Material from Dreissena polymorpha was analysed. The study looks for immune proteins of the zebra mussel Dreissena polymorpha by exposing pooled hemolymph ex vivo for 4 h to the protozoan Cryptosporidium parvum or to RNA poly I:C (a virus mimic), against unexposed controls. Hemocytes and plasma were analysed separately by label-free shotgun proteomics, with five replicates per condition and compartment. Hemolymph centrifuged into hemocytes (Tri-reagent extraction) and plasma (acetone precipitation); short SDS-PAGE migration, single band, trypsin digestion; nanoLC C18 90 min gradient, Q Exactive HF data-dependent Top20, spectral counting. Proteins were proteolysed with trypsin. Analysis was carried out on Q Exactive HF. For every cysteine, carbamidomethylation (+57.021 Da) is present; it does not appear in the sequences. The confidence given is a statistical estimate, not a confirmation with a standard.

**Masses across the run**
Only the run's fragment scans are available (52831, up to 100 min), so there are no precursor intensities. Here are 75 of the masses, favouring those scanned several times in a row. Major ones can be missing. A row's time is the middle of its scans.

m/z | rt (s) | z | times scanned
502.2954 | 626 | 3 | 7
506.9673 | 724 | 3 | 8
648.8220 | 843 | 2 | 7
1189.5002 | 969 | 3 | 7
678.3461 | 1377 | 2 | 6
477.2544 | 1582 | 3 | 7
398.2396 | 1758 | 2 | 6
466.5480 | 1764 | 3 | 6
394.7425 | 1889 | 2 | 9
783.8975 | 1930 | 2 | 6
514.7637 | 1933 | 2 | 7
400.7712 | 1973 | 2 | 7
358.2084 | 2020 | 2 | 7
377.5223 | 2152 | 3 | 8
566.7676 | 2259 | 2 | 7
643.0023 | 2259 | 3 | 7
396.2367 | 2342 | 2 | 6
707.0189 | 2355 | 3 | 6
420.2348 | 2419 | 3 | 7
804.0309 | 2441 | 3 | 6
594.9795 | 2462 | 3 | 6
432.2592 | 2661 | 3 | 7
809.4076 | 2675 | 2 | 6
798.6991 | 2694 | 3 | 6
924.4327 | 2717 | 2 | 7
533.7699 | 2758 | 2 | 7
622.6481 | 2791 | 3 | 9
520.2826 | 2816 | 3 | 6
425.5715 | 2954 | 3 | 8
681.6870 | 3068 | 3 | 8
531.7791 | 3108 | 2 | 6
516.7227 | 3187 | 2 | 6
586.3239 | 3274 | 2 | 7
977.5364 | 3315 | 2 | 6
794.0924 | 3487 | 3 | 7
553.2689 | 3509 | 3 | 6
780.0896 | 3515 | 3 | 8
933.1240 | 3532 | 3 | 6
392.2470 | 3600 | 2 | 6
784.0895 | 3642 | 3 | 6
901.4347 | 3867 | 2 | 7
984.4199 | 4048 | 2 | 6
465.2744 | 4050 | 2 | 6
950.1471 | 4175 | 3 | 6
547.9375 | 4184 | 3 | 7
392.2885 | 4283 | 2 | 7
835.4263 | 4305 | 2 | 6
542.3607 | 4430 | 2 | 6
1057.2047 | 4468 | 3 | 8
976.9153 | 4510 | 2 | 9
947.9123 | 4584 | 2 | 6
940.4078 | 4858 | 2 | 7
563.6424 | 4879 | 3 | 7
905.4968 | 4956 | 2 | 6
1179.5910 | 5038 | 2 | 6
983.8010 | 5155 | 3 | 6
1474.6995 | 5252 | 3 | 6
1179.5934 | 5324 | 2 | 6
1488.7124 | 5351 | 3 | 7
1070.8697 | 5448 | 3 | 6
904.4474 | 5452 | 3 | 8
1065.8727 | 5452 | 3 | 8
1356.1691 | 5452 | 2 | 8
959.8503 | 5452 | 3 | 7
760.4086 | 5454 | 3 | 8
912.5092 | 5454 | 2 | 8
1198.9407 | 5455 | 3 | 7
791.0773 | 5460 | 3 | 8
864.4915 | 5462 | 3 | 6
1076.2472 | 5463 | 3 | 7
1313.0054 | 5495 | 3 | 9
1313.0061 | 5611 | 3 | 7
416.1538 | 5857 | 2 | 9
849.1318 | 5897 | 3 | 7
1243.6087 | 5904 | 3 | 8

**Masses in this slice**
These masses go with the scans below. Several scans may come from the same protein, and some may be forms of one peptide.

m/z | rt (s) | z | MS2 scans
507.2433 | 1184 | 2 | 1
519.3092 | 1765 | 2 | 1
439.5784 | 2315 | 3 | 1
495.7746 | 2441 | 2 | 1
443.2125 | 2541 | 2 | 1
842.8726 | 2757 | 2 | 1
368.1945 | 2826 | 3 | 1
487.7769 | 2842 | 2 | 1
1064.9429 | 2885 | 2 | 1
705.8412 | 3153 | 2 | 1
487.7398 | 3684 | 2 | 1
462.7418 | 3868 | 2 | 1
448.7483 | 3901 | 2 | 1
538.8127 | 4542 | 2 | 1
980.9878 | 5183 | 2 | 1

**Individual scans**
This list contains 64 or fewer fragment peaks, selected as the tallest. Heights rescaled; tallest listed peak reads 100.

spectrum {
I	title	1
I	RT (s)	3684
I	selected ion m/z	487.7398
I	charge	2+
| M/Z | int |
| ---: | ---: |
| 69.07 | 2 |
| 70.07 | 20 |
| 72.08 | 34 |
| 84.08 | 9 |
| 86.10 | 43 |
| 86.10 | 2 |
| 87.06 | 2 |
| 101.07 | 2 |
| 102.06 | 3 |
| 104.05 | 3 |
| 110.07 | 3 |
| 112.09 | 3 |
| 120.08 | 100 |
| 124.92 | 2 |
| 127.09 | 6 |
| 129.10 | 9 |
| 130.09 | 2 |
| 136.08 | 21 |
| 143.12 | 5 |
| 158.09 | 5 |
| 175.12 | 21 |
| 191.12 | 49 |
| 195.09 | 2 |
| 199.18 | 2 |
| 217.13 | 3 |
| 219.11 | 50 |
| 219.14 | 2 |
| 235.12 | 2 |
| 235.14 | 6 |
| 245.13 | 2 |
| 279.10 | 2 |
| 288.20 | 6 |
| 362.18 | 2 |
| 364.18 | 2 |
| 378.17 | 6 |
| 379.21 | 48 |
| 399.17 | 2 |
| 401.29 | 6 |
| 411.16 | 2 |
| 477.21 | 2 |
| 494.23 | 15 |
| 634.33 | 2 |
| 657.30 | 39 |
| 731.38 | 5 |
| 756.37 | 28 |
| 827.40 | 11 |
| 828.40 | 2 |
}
Marked peaks: 175.12 is y1, 379.21 is y3, 494.23 is y4, 657.30 is y5, 756.37 is y6, 827.40 is y7, 219.11 is b2, 158.09 is y1-NH3, 362.18 is y3-NH3, 477.21 is y4-NH3, 191.12 is a2, 279.10 is YD internal, 378.17 is VYD internal, 72.08 is imm. V, 112.09 is imm. R-NH3, 120.08 is imm. F, 136.08 is imm. Y
Candidate: FAVYDFGR
Confidence in the match: 0.99

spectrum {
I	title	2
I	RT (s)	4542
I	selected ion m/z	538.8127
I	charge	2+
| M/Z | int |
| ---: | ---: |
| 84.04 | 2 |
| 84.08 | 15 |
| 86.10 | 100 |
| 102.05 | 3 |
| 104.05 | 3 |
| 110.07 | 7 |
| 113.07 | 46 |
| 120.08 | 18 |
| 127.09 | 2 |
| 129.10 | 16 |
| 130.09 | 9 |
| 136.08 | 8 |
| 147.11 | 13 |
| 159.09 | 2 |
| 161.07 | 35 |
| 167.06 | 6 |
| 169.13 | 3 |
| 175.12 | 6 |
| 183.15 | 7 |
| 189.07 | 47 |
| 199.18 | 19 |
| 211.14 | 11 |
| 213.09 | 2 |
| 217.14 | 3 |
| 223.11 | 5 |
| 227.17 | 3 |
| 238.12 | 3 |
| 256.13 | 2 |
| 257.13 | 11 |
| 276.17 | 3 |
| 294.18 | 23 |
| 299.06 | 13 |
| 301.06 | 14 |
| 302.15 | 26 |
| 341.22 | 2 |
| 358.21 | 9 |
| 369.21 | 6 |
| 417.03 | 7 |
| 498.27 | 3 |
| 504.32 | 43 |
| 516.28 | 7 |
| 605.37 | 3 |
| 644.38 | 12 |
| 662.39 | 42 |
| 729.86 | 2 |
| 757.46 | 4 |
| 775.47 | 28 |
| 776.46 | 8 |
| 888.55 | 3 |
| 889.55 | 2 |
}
Marked peaks: 147.11 is y1, 294.18 is y2, 504.32 is y4, 605.37 is y5, 662.39 is y6, 775.47 is y7, 888.55 is y8, 189.07 is b2, 302.15 is b3, 129.10 is y1-H2O, 130.09 is y1-NH3, 276.17 is y2-H2O, 644.38 is y6-H2O, 757.46 is y7-H2O, 161.07 is a2, 183.15 is PL-CO internal, 199.18 is LL-CO internal, 211.14 is PL internal, 227.17 is LL internal, 238.12 is GTP-H2O internal, 256.13 is GTP internal, 358.21 is PLF internal, 369.21 is LGTP internal, 84.08 is imm. K-NH3, 86.10 is imm. L/I, 104.05 is imm. M, 120.08 is imm. F
Candidate: GMLLGTPLFK
Confidence in the match: 0.99

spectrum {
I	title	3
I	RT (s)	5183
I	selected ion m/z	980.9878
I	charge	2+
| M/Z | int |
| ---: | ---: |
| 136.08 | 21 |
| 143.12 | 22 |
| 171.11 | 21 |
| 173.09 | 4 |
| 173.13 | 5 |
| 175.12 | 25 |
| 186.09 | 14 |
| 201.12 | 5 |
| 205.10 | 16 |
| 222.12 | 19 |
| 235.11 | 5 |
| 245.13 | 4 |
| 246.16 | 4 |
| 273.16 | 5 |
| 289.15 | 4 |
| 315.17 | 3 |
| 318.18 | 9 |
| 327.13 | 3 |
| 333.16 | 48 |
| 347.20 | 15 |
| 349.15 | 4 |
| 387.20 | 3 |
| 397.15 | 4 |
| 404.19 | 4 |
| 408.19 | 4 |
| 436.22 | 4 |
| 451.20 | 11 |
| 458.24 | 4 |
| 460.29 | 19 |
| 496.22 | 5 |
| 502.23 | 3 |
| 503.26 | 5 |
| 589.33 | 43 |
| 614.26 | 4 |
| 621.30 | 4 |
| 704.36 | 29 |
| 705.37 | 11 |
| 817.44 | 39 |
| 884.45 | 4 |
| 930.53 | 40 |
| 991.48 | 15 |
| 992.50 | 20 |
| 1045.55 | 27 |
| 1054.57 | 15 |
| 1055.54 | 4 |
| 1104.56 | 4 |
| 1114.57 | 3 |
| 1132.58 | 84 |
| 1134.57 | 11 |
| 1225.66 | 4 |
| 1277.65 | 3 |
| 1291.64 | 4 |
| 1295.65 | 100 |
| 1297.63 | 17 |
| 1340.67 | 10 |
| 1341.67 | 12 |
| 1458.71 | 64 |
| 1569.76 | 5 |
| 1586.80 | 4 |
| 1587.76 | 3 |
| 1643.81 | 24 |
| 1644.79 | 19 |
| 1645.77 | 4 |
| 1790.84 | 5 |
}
Marked peaks: 175.12 is y1, 246.16 is y2, 347.20 is y3, 460.29 is y4, 589.33 is y5, 704.36 is y6, 817.44 is y7, 930.53 is y8, 1045.55 is y9, 1132.58 is y10, 1295.65 is y11, 1458.71 is y12, 1643.81 is y14, 1790.84 is y15, 171.11 is b2, 318.18 is b3, 503.26 is b5, 1114.57 is y10-H2O, 1277.65 is y11-H2O, 1569.76 is y13-NH3, 143.12 is a2, 173.09 is TA internal, 186.09 is GQ internal, 205.10 is FG internal, 327.13 is YY internal, 333.16 is FGQ internal, 496.22 is FGQY internal, 136.08 is imm. Y
Candidate: AVFGQYYSDIIDELTAR
Confidence in the match: 0.99

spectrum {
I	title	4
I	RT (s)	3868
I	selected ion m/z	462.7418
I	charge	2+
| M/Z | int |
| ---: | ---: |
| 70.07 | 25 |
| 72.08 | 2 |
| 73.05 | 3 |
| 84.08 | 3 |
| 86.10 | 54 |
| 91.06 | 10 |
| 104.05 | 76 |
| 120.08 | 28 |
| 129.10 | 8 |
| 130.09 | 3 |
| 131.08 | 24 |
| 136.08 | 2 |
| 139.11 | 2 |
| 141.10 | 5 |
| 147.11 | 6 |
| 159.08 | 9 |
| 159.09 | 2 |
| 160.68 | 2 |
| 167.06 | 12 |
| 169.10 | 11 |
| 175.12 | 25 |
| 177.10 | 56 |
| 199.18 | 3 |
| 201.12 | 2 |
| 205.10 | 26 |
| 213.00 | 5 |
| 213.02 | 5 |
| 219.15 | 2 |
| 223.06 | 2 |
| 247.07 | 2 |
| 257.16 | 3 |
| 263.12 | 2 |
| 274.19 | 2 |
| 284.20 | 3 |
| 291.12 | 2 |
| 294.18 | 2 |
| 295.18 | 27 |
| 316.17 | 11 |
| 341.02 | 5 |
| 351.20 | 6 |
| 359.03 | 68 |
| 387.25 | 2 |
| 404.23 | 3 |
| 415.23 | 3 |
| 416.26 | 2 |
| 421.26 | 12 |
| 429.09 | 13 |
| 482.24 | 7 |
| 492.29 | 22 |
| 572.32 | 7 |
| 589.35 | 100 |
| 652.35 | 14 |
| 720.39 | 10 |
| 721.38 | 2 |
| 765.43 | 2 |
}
Marked peaks: 175.12 is y1, 274.19 is y2, 421.26 is y3, 492.29 is y4, 589.35 is y5, 295.18 is y5++, 720.39 is y6, 205.10 is b2, 257.16 is y2-NH3, 404.23 is y3-NH3, 572.32 is y5-NH3, 177.10 is a2, 141.10 is PA-CO internal, 169.10 is PA internal, 316.17 is PAF internal, 415.23 is PAFV internal, 70.07 is imm. P, 72.08 is imm. V, 104.05 is imm. M, 120.08 is imm. F
Candidate: GFMPAFVR
Confidence in the match: 0.99

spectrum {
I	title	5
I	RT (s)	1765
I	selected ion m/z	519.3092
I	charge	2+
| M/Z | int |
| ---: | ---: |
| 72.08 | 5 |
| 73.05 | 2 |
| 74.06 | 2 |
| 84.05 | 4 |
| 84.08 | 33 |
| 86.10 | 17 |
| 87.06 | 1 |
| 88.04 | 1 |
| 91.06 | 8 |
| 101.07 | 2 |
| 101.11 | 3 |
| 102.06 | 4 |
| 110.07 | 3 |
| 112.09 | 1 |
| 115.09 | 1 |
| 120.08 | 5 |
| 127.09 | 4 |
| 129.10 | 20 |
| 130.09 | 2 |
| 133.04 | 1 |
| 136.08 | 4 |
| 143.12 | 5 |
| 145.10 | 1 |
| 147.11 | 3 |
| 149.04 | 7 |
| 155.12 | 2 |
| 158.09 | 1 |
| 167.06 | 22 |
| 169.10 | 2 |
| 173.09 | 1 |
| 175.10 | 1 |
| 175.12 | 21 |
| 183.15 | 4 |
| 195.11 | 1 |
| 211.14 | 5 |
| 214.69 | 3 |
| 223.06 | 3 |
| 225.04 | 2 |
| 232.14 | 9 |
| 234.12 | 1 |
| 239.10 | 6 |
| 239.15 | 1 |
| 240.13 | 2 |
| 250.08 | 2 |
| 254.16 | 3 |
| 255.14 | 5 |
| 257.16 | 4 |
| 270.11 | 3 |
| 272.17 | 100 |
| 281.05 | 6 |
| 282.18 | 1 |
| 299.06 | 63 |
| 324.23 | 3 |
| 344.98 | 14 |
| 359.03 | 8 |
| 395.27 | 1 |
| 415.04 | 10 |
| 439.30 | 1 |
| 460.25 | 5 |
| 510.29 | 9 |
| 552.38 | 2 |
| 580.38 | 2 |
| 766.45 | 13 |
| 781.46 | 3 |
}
Marked peaks: 175.12 is y1, 272.17 is y2, 781.46 is y7, 257.16 is b3, 580.38 is b6, 766.45 is b8, 158.09 is y1-NH3, 254.16 is y2-H2O, 255.14 is y2-NH3, 169.10 is b2-NH3, 239.15 is b3-H2O, 240.13 is b3-NH3, 282.18 is b6-NH3++, 101.11 is a1, 552.38 is a6, 324.23 is PLL internal, 395.27 is APLL internal, 510.29 is PLLAD internal, 84.08 is imm. K-NH3, 86.10 is imm. L/I, 88.04 is imm. D, 112.09 is imm. R-NH3
Candidate: KGAPLLADPR
Confidence in the match: 0.90

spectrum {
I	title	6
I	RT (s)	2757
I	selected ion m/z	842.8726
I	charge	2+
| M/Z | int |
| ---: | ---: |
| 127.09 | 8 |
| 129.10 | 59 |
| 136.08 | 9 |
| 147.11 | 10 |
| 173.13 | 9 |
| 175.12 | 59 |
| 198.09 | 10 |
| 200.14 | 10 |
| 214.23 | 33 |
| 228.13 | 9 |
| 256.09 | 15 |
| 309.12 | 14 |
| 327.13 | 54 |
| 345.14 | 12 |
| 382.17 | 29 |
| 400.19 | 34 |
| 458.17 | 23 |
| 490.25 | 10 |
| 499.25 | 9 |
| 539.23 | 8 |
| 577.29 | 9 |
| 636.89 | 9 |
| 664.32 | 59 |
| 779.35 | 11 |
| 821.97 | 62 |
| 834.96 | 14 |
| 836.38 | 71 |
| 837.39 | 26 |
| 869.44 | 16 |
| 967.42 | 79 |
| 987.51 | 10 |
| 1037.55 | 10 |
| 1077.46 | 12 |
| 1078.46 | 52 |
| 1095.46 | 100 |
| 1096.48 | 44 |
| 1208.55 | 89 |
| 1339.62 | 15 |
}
Marked peaks: 175.12 is y1, 490.25 is y4, 577.29 is y5, 664.32 is y6, 779.35 is y7, 836.38 is y8, 967.42 is y9, 1095.46 is y10, 1208.55 is y11, 1339.62 is y12, 345.14 is b4, 1077.46 is y10-H2O, 1078.46 is y10-NH3, 539.23 is y10-H2O++, 256.09 is b3-H2O, 327.13 is b4-H2O, 458.17 is b5-H2O
Candidate: EGSAMIQMGDSSSVER via the M+1 peak
Confidence in the match: 0.99

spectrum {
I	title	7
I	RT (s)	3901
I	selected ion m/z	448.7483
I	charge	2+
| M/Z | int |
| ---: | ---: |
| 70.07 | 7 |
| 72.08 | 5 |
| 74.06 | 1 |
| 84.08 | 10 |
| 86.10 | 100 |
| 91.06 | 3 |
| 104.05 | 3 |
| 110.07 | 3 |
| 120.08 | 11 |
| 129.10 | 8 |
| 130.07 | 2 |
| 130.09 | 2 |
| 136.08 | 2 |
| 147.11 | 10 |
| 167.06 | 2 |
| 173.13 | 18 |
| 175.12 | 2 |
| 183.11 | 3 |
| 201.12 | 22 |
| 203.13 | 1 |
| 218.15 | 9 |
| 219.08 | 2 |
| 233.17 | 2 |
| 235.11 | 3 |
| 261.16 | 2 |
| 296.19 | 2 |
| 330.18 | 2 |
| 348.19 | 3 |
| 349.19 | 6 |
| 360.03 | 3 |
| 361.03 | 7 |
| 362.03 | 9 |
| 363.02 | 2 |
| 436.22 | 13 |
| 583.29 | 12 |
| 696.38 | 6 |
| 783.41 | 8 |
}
Marked peaks: 147.11 is y1, 218.15 is y2, 349.19 is y3, 436.22 is y4, 583.29 is y5, 696.38 is y6, 783.41 is y7, 201.12 is b2, 129.10 is y1-H2O, 130.09 is y1-NH3, 183.11 is b2-H2O, 296.19 is b3-H2O, 173.13 is a2, 219.08 is SM internal, 233.17 is LF-CO internal, 235.11 is FS internal, 261.16 is LF internal, 330.18 is SLF-H2O internal, 348.19 is SLF internal, 84.08 is imm. K-NH3, 86.10 is imm. L/I, 104.05 is imm. M, 120.08 is imm. F
Candidate: LSLFSMAK
Confidence in the match: 0.99

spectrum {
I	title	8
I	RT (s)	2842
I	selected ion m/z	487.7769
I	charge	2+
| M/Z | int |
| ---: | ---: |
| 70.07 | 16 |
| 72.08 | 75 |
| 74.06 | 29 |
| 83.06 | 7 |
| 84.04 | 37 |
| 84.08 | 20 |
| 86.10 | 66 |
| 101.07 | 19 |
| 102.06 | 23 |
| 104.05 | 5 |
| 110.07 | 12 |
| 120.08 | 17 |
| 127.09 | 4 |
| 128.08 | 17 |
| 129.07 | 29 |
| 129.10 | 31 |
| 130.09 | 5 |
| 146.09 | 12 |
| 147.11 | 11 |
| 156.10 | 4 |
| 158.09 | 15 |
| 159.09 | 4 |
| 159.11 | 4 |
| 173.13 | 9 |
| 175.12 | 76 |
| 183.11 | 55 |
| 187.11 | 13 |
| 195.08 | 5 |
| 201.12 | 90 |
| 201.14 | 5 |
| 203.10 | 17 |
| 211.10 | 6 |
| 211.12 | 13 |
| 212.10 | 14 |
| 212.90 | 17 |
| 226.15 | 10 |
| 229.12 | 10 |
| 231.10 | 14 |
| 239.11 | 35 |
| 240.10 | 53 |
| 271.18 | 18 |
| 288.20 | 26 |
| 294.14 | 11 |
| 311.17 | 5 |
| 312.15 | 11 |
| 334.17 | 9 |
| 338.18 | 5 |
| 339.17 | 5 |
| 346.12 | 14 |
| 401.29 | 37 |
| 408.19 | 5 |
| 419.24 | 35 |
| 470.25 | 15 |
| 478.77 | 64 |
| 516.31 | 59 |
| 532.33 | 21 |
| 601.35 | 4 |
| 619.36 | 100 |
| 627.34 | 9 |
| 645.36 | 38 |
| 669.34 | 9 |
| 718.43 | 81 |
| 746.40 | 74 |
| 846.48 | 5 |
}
Marked peaks: 175.12 is y1, 288.20 is y2, 419.24 is y3, 532.33 is y4, 619.36 is y5, 718.43 is y6, 158.09 is y1-NH3, 271.18 is y2-NH3, 601.35 is y5-H2O, 239.11 is b2-H2O, 240.10 is b2-NH3, 338.18 is b3-H2O, 339.17 is b3-NH3, 669.34 is b6-H2O, 101.07 is a1, 478.77 is precursor-H2O++, 159.11 is VS-CO internal, 173.13 is SL-CO internal, 183.11 is SL-H2O internal, 187.11 is VS internal, 201.12 is SL internal, 72.08 is imm. V, 84.04 is imm. Q-NH3, 86.10 is imm. L/I, 104.05 is imm. M
Candidate: QQVSLMIR
Confidence in the match: 0.99

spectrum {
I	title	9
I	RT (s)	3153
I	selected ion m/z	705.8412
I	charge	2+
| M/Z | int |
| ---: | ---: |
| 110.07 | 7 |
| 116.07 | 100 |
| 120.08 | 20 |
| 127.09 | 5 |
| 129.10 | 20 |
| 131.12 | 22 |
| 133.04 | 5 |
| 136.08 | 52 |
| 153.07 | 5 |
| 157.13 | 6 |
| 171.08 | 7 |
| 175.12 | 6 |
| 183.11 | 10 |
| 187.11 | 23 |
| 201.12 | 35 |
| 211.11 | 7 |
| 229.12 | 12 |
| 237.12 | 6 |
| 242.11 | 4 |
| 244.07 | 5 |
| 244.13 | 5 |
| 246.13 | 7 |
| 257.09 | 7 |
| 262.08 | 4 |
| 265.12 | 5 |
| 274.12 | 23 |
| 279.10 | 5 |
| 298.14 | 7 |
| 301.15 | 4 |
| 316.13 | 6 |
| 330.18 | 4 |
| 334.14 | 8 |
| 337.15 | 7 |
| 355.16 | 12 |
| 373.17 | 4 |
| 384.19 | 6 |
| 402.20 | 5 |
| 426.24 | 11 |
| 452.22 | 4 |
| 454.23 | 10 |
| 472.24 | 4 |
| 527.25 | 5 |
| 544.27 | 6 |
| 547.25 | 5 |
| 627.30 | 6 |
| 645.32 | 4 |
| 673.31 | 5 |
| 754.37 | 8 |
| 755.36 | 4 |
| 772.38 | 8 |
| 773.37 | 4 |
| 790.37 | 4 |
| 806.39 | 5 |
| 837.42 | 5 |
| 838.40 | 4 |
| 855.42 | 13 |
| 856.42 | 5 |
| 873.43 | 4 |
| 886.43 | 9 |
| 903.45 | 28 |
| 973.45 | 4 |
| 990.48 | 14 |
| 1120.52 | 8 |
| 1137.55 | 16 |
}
Marked peaks: 116.07 is y1, 187.11 is y2, 229.12 is b2, 373.17 is b4, 472.24 is b5, 673.31 is b7, 772.38 is b8, 873.43 is b9, 211.11 is b2-H2O, 298.14 is b3-H2O, 355.16 is b4-H2O, 454.23 is b5-H2O, 754.37 is b8-H2O, 755.36 is b8-NH3, 855.42 is b9-H2O, 856.42 is b9-NH3, 201.12 is a2, 645.32 is a7, 237.12 is TY-CO internal, 244.13 is VSG internal, 265.12 is TY internal, 301.15 is VSN internal, 402.20 is SNVT internal, 136.08 is imm. Y
Candidate: EVSGVSNVTYSTAP
Confidence in the match: 0.90

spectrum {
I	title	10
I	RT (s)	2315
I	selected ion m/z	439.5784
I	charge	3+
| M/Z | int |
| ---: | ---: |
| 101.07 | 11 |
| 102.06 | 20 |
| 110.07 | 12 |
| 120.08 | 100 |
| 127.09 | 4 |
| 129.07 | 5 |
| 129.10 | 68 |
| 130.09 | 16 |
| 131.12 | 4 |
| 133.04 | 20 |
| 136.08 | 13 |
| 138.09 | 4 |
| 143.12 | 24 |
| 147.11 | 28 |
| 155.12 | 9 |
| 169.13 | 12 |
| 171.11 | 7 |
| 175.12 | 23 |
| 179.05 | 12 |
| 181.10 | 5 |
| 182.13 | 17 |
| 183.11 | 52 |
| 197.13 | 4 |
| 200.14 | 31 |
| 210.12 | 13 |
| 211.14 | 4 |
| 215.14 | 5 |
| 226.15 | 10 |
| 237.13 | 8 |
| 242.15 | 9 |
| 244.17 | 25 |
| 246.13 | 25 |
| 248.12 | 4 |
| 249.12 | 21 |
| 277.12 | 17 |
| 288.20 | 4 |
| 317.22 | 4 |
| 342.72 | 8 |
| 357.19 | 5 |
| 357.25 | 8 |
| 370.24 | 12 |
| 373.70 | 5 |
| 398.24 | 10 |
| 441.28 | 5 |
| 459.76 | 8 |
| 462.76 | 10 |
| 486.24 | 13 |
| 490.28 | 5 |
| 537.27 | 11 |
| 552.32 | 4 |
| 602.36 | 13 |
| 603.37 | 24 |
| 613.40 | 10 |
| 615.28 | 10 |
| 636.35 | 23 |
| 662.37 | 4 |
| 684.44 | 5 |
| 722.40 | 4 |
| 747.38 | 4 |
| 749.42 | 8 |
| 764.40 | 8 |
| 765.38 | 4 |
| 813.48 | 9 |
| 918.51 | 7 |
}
Marked peaks: 147.11 is y1, 244.17 is y2, 357.25 is y3, 613.40 is y6, 684.44 is y7, 342.72 is y7++, 813.48 is y8, 129.10 is y1-H2O, 130.09 is y1-NH3, 226.15 is y2-H2O, 462.76 is y9-H2O++, 210.12 is b2-H2O, 357.19 is b3-H2O, 486.24 is b4-H2O, 615.28 is b5-H2O, 101.07 is a1, 200.14 is a2, 370.24 is GAKL internal, 102.06 is imm. E, 120.08 is imm. F
Candidate: QVFEEAGAKLPK
Confidence in the match: 0.99

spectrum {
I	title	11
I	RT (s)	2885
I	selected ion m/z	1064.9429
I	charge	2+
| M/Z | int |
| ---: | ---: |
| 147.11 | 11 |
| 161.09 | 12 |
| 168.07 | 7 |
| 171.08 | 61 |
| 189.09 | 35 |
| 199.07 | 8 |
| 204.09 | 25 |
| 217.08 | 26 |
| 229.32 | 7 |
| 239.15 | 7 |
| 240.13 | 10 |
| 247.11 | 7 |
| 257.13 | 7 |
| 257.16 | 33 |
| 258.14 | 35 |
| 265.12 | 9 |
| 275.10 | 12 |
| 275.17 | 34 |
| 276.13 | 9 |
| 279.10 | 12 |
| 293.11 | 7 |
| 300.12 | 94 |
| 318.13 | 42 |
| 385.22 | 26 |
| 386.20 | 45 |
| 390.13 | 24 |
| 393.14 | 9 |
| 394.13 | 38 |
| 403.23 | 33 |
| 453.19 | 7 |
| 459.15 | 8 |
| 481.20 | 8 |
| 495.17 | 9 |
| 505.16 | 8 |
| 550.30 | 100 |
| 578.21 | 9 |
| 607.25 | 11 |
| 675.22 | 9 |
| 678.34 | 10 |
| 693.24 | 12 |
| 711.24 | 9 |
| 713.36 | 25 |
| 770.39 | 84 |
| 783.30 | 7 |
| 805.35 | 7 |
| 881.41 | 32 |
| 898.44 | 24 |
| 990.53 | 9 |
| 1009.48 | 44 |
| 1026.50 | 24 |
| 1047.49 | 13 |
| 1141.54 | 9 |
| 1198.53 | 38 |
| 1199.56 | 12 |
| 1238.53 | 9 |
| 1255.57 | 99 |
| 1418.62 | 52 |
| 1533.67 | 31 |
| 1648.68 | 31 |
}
Marked peaks: 147.11 is y1, 275.17 is y2, 403.23 is y3, 550.30 is y4, 713.36 is y5, 770.39 is y6, 898.44 is y7, 1026.50 is y8, 1141.54 is y9, 1198.53 is y10, 1255.57 is y11, 1418.62 is y12, 1533.67 is y13, 1648.68 is y14, 189.09 is b2, 318.13 is b3, 481.20 is b4, 711.24 is b6, 257.16 is y2-H2O, 258.14 is y2-NH3, 385.22 is y3-H2O, 386.20 is y3-NH3, 881.41 is y7-NH3, 1009.48 is y8-NH3, 1238.53 is y11-NH3, 171.08 is b2-H2O, 300.12 is b3-H2O, 578.21 is b5-H2O, 693.24 is b6-H2O, 161.09 is a2, 453.19 is a4, 199.07 is SE-H2O internal, 217.08 is SE internal, 265.12 is EY-CO internal, 275.10 is EY-H2O internal, 276.13 is FQ internal, 279.10 is YD internal, 293.11 is EY internal, 393.14 is DYGG internal, 394.13 is YDD internal, 495.17 is SEYD internal
Candidate: TSEYDDYGGDQQGYFQQK
Confidence in the match: 0.99

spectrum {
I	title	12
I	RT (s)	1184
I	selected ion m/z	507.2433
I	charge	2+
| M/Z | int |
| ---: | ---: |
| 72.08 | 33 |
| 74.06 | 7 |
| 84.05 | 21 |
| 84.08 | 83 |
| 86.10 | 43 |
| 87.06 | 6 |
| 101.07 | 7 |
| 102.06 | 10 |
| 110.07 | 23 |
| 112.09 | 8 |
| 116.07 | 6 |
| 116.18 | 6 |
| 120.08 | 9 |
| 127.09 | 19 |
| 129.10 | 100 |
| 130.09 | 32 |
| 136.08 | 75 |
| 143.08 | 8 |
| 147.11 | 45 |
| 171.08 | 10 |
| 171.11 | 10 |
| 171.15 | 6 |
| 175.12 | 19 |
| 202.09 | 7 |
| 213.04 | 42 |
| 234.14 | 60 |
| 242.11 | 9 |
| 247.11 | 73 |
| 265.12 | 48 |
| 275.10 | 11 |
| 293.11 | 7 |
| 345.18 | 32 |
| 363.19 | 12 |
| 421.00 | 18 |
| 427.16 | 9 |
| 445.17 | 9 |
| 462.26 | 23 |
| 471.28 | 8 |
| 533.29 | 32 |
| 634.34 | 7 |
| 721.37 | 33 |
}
Marked peaks: 147.11 is y1, 234.14 is y2, 363.19 is y3, 462.26 is y4, 533.29 is y5, 634.34 is y6, 721.37 is y7, 293.11 is b2, 129.10 is y1-H2O, 130.09 is y1-NH3, 345.18 is y3-H2O, 275.10 is b2-H2O, 102.06 is a1, 265.12 is a2, 171.11 is AV internal, 72.08 is imm. V, 74.06 is imm. T, 84.05 is imm. E-H2O, 84.08 is imm. K-NH3, 136.08 is imm. Y
Candidate: EYSTAVESK
Confidence in the match: 0.99

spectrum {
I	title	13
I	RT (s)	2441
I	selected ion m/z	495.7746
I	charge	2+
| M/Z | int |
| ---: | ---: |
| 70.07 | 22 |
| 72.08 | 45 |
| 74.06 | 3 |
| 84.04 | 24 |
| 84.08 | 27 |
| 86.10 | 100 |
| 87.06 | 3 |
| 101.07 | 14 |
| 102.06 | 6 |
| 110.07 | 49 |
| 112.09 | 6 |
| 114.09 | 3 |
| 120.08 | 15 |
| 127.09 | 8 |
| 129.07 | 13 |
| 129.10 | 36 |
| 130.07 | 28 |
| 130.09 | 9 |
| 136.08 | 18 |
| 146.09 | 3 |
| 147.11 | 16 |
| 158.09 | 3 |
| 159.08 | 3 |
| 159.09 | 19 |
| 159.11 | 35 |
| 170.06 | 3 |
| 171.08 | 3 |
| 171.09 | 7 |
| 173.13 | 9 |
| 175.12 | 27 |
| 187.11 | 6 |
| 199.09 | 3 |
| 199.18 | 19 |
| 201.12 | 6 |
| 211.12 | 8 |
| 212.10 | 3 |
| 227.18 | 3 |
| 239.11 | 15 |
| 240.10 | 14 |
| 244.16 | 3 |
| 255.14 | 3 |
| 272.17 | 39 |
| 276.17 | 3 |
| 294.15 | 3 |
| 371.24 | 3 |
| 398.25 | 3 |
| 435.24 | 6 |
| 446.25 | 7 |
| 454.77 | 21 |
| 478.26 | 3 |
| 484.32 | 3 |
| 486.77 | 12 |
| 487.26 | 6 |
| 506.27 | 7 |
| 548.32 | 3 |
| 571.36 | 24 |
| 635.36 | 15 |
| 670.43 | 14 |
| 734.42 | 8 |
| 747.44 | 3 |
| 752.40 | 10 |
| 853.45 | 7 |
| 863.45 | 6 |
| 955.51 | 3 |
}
Relative to scan 8, the neutral mass is about 16.00 Da heavier. Shared peaks include that scan's y1. Moved by the same mass: that scan's y3 to 435.24, y4 to 548.32, y5 to 635.36, y6 to 734.42.
Marked peaks: 175.12 is y1, 435.24 is y3, 548.32 is y4, 635.36 is y5, 734.42 is y6, 158.09 is y1-NH3, 371.24 is y3-CH4SO, 484.32 is y4-CH4SO, 571.36 is y5-CH4SO, 239.11 is b2-H2O, 240.10 is b2-NH3, 101.07 is a1, 486.77 is precursor-H2O++, 487.26 is precursor-NH3++, 72.08 is imm. V, 84.04 is imm. Q-NH3, 86.10 is imm. L/I, 112.09 is imm. R-NH3
Candidate: QQVSLM[+15.9949]IR
Confidence in the match: 0.99

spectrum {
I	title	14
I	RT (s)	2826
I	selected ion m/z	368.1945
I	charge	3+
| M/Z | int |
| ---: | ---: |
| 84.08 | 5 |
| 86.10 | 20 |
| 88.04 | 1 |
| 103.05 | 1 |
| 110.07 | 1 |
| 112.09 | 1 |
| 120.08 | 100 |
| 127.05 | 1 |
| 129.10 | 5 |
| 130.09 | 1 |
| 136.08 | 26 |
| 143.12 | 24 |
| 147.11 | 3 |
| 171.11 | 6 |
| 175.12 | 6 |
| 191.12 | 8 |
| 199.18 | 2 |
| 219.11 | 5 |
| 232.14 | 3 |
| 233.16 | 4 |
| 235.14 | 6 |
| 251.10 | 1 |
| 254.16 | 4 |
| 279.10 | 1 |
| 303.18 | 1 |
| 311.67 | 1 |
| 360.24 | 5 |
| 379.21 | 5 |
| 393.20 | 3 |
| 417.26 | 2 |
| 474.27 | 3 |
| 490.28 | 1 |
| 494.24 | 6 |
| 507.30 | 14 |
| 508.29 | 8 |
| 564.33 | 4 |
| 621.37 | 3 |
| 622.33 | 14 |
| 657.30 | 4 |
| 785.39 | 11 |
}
Relative to scan 1, the neutral mass is about 128.10 Da heavier. The peaks in common include scan 1's b2. Shifted by that mass: scan 1's y3 to 507.30 (y4 here), y4 to 622.33 (y5 here), y5 to 785.39 (y6 here).
Marked peaks: 147.11 is y1, 360.24 is y3, 507.30 is y4, 254.16 is y4++, 622.33 is y5, 311.67 is y5++, 785.39 is y6, 393.20 is y6++, 219.11 is b2, 129.10 is y1-H2O, 130.09 is y1-NH3, 490.28 is y4-NH3, 191.12 is a2, 143.12 is AV-CO internal, 171.11 is AV internal, 251.10 is YD-CO internal, 279.10 is YD internal, 84.08 is imm. K-NH3, 88.04 is imm. D, 112.09 is imm. R-NH3, 120.08 is imm. F, 136.08 is imm. Y
Candidate: FAVYDFGRK
Confidence in the match: 0.99

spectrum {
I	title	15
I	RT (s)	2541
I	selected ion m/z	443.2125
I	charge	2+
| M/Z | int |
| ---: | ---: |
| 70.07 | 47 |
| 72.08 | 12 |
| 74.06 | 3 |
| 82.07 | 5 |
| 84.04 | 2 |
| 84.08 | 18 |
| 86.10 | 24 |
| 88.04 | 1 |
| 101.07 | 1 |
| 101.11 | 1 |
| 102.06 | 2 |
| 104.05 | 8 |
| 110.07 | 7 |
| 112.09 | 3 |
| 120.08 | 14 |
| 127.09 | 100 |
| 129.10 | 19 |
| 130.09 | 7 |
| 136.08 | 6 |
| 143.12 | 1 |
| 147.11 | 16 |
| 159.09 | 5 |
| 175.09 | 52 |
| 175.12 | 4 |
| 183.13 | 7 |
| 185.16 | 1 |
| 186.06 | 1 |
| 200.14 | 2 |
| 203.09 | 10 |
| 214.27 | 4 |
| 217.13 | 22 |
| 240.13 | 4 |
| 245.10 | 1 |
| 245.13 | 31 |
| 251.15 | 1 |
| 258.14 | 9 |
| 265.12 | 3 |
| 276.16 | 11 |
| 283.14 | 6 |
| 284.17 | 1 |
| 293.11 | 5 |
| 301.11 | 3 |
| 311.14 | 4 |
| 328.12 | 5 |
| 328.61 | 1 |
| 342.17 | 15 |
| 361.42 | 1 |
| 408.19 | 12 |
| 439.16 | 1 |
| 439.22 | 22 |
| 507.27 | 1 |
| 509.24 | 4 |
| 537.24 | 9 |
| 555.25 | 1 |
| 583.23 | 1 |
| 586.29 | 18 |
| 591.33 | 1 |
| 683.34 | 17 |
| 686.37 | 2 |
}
Marked peaks: 147.11 is y1, 276.16 is y2, 439.22 is y3, 586.29 is y4, 683.34 is y5, 342.17 is y5++, 203.09 is b2, 129.10 is y1-H2O, 130.09 is y1-NH3, 258.14 is y2-H2O, 175.09 is a2, 217.13 is PF-CO internal, 245.13 is PF internal, 265.12 is YE-CO internal, 293.11 is YE internal, 408.19 is PFY internal, 537.24 is PFYE internal, 70.07 is imm. P, 84.04 is imm. E-H2O, 84.08 is imm. K-NH3, 101.11 is imm. K, 102.06 is imm. E, 104.05 is imm. M, 120.08 is imm. F, 136.08 is imm. Y
Candidate: AMPFYEK
Confidence in the match: 0.99

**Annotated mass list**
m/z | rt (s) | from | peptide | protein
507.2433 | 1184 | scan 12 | EYSTAVESK | Prohibitin (A0A9D4H4I9)
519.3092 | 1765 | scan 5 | KGAPLLADPR | RRM domain-containing protein (A0A9D4L8E1)
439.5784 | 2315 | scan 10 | QVFEEAGAKLPK | RRM domain-containing protein (A0A9D4L8E1)
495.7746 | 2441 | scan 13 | QQVSLM[+15.9949]IR | Prohibitin (A0A9D4H4I9)
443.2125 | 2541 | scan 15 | AMPFYEK | Mitochondrial dicarboxylate carrier (A0A9D4RD79)
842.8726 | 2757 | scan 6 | EGSAMIQMGDSSSVER via the M+1 peak | RRM domain-containing protein (A0A9D4L8E1)
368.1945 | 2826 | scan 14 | FAVYDFGRK | Mitochondrial dicarboxylate carrier (A0A9D4RD79)
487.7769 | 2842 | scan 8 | QQVSLMIR | Prohibitin (A0A9D4H4I9)
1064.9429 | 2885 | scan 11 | TSEYDDYGGDQQGYFQQK | RRM domain-containing protein (A0A9D4L8E1)
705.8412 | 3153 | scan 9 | EVSGVSNVTYSTAP | -
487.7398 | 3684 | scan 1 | FAVYDFGR | Mitochondrial dicarboxylate carrier (A0A9D4RD79)
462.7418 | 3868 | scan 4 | GFMPAFVR | Mitochondrial dicarboxylate carrier (A0A9D4RD79)
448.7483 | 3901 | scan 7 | LSLFSMAK | Mitochondrial dicarboxylate carrier (A0A9D4RD79)
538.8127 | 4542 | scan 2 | GMLLGTPLFK | Mitochondrial dicarboxylate carrier (A0A9D4RD79)
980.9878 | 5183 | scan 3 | AVFGQYYSDIIDELTAR | T-complex protein 11-like protein 1 (A0A9D4QLZ1)

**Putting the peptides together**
- Scans 1, 2, 4, 7, 14 and 15: 6 peptides of Mitochondrial dicarboxylate carrier (DPMN_027166, A0A9D4RD79). These scans cover residues 45-52, 82-90, 98-104, 189-198 and 259-266 of its 293 residues.
- Scans 5, 6, 10 and 11: 4 peptides of RRM domain-containing protein (DPMN_095701, A0A9D4L8E1). These scans cover residues 26-35, 47-64, 185-200 and 286-297 of its 358 residues.
- Scans 8, 12 and 13: 2 peptides of Prohibitin (DPMN_130405, A0A9D4H4I9). These scans cover residues 3-10 and 37-45 of its 84 residues.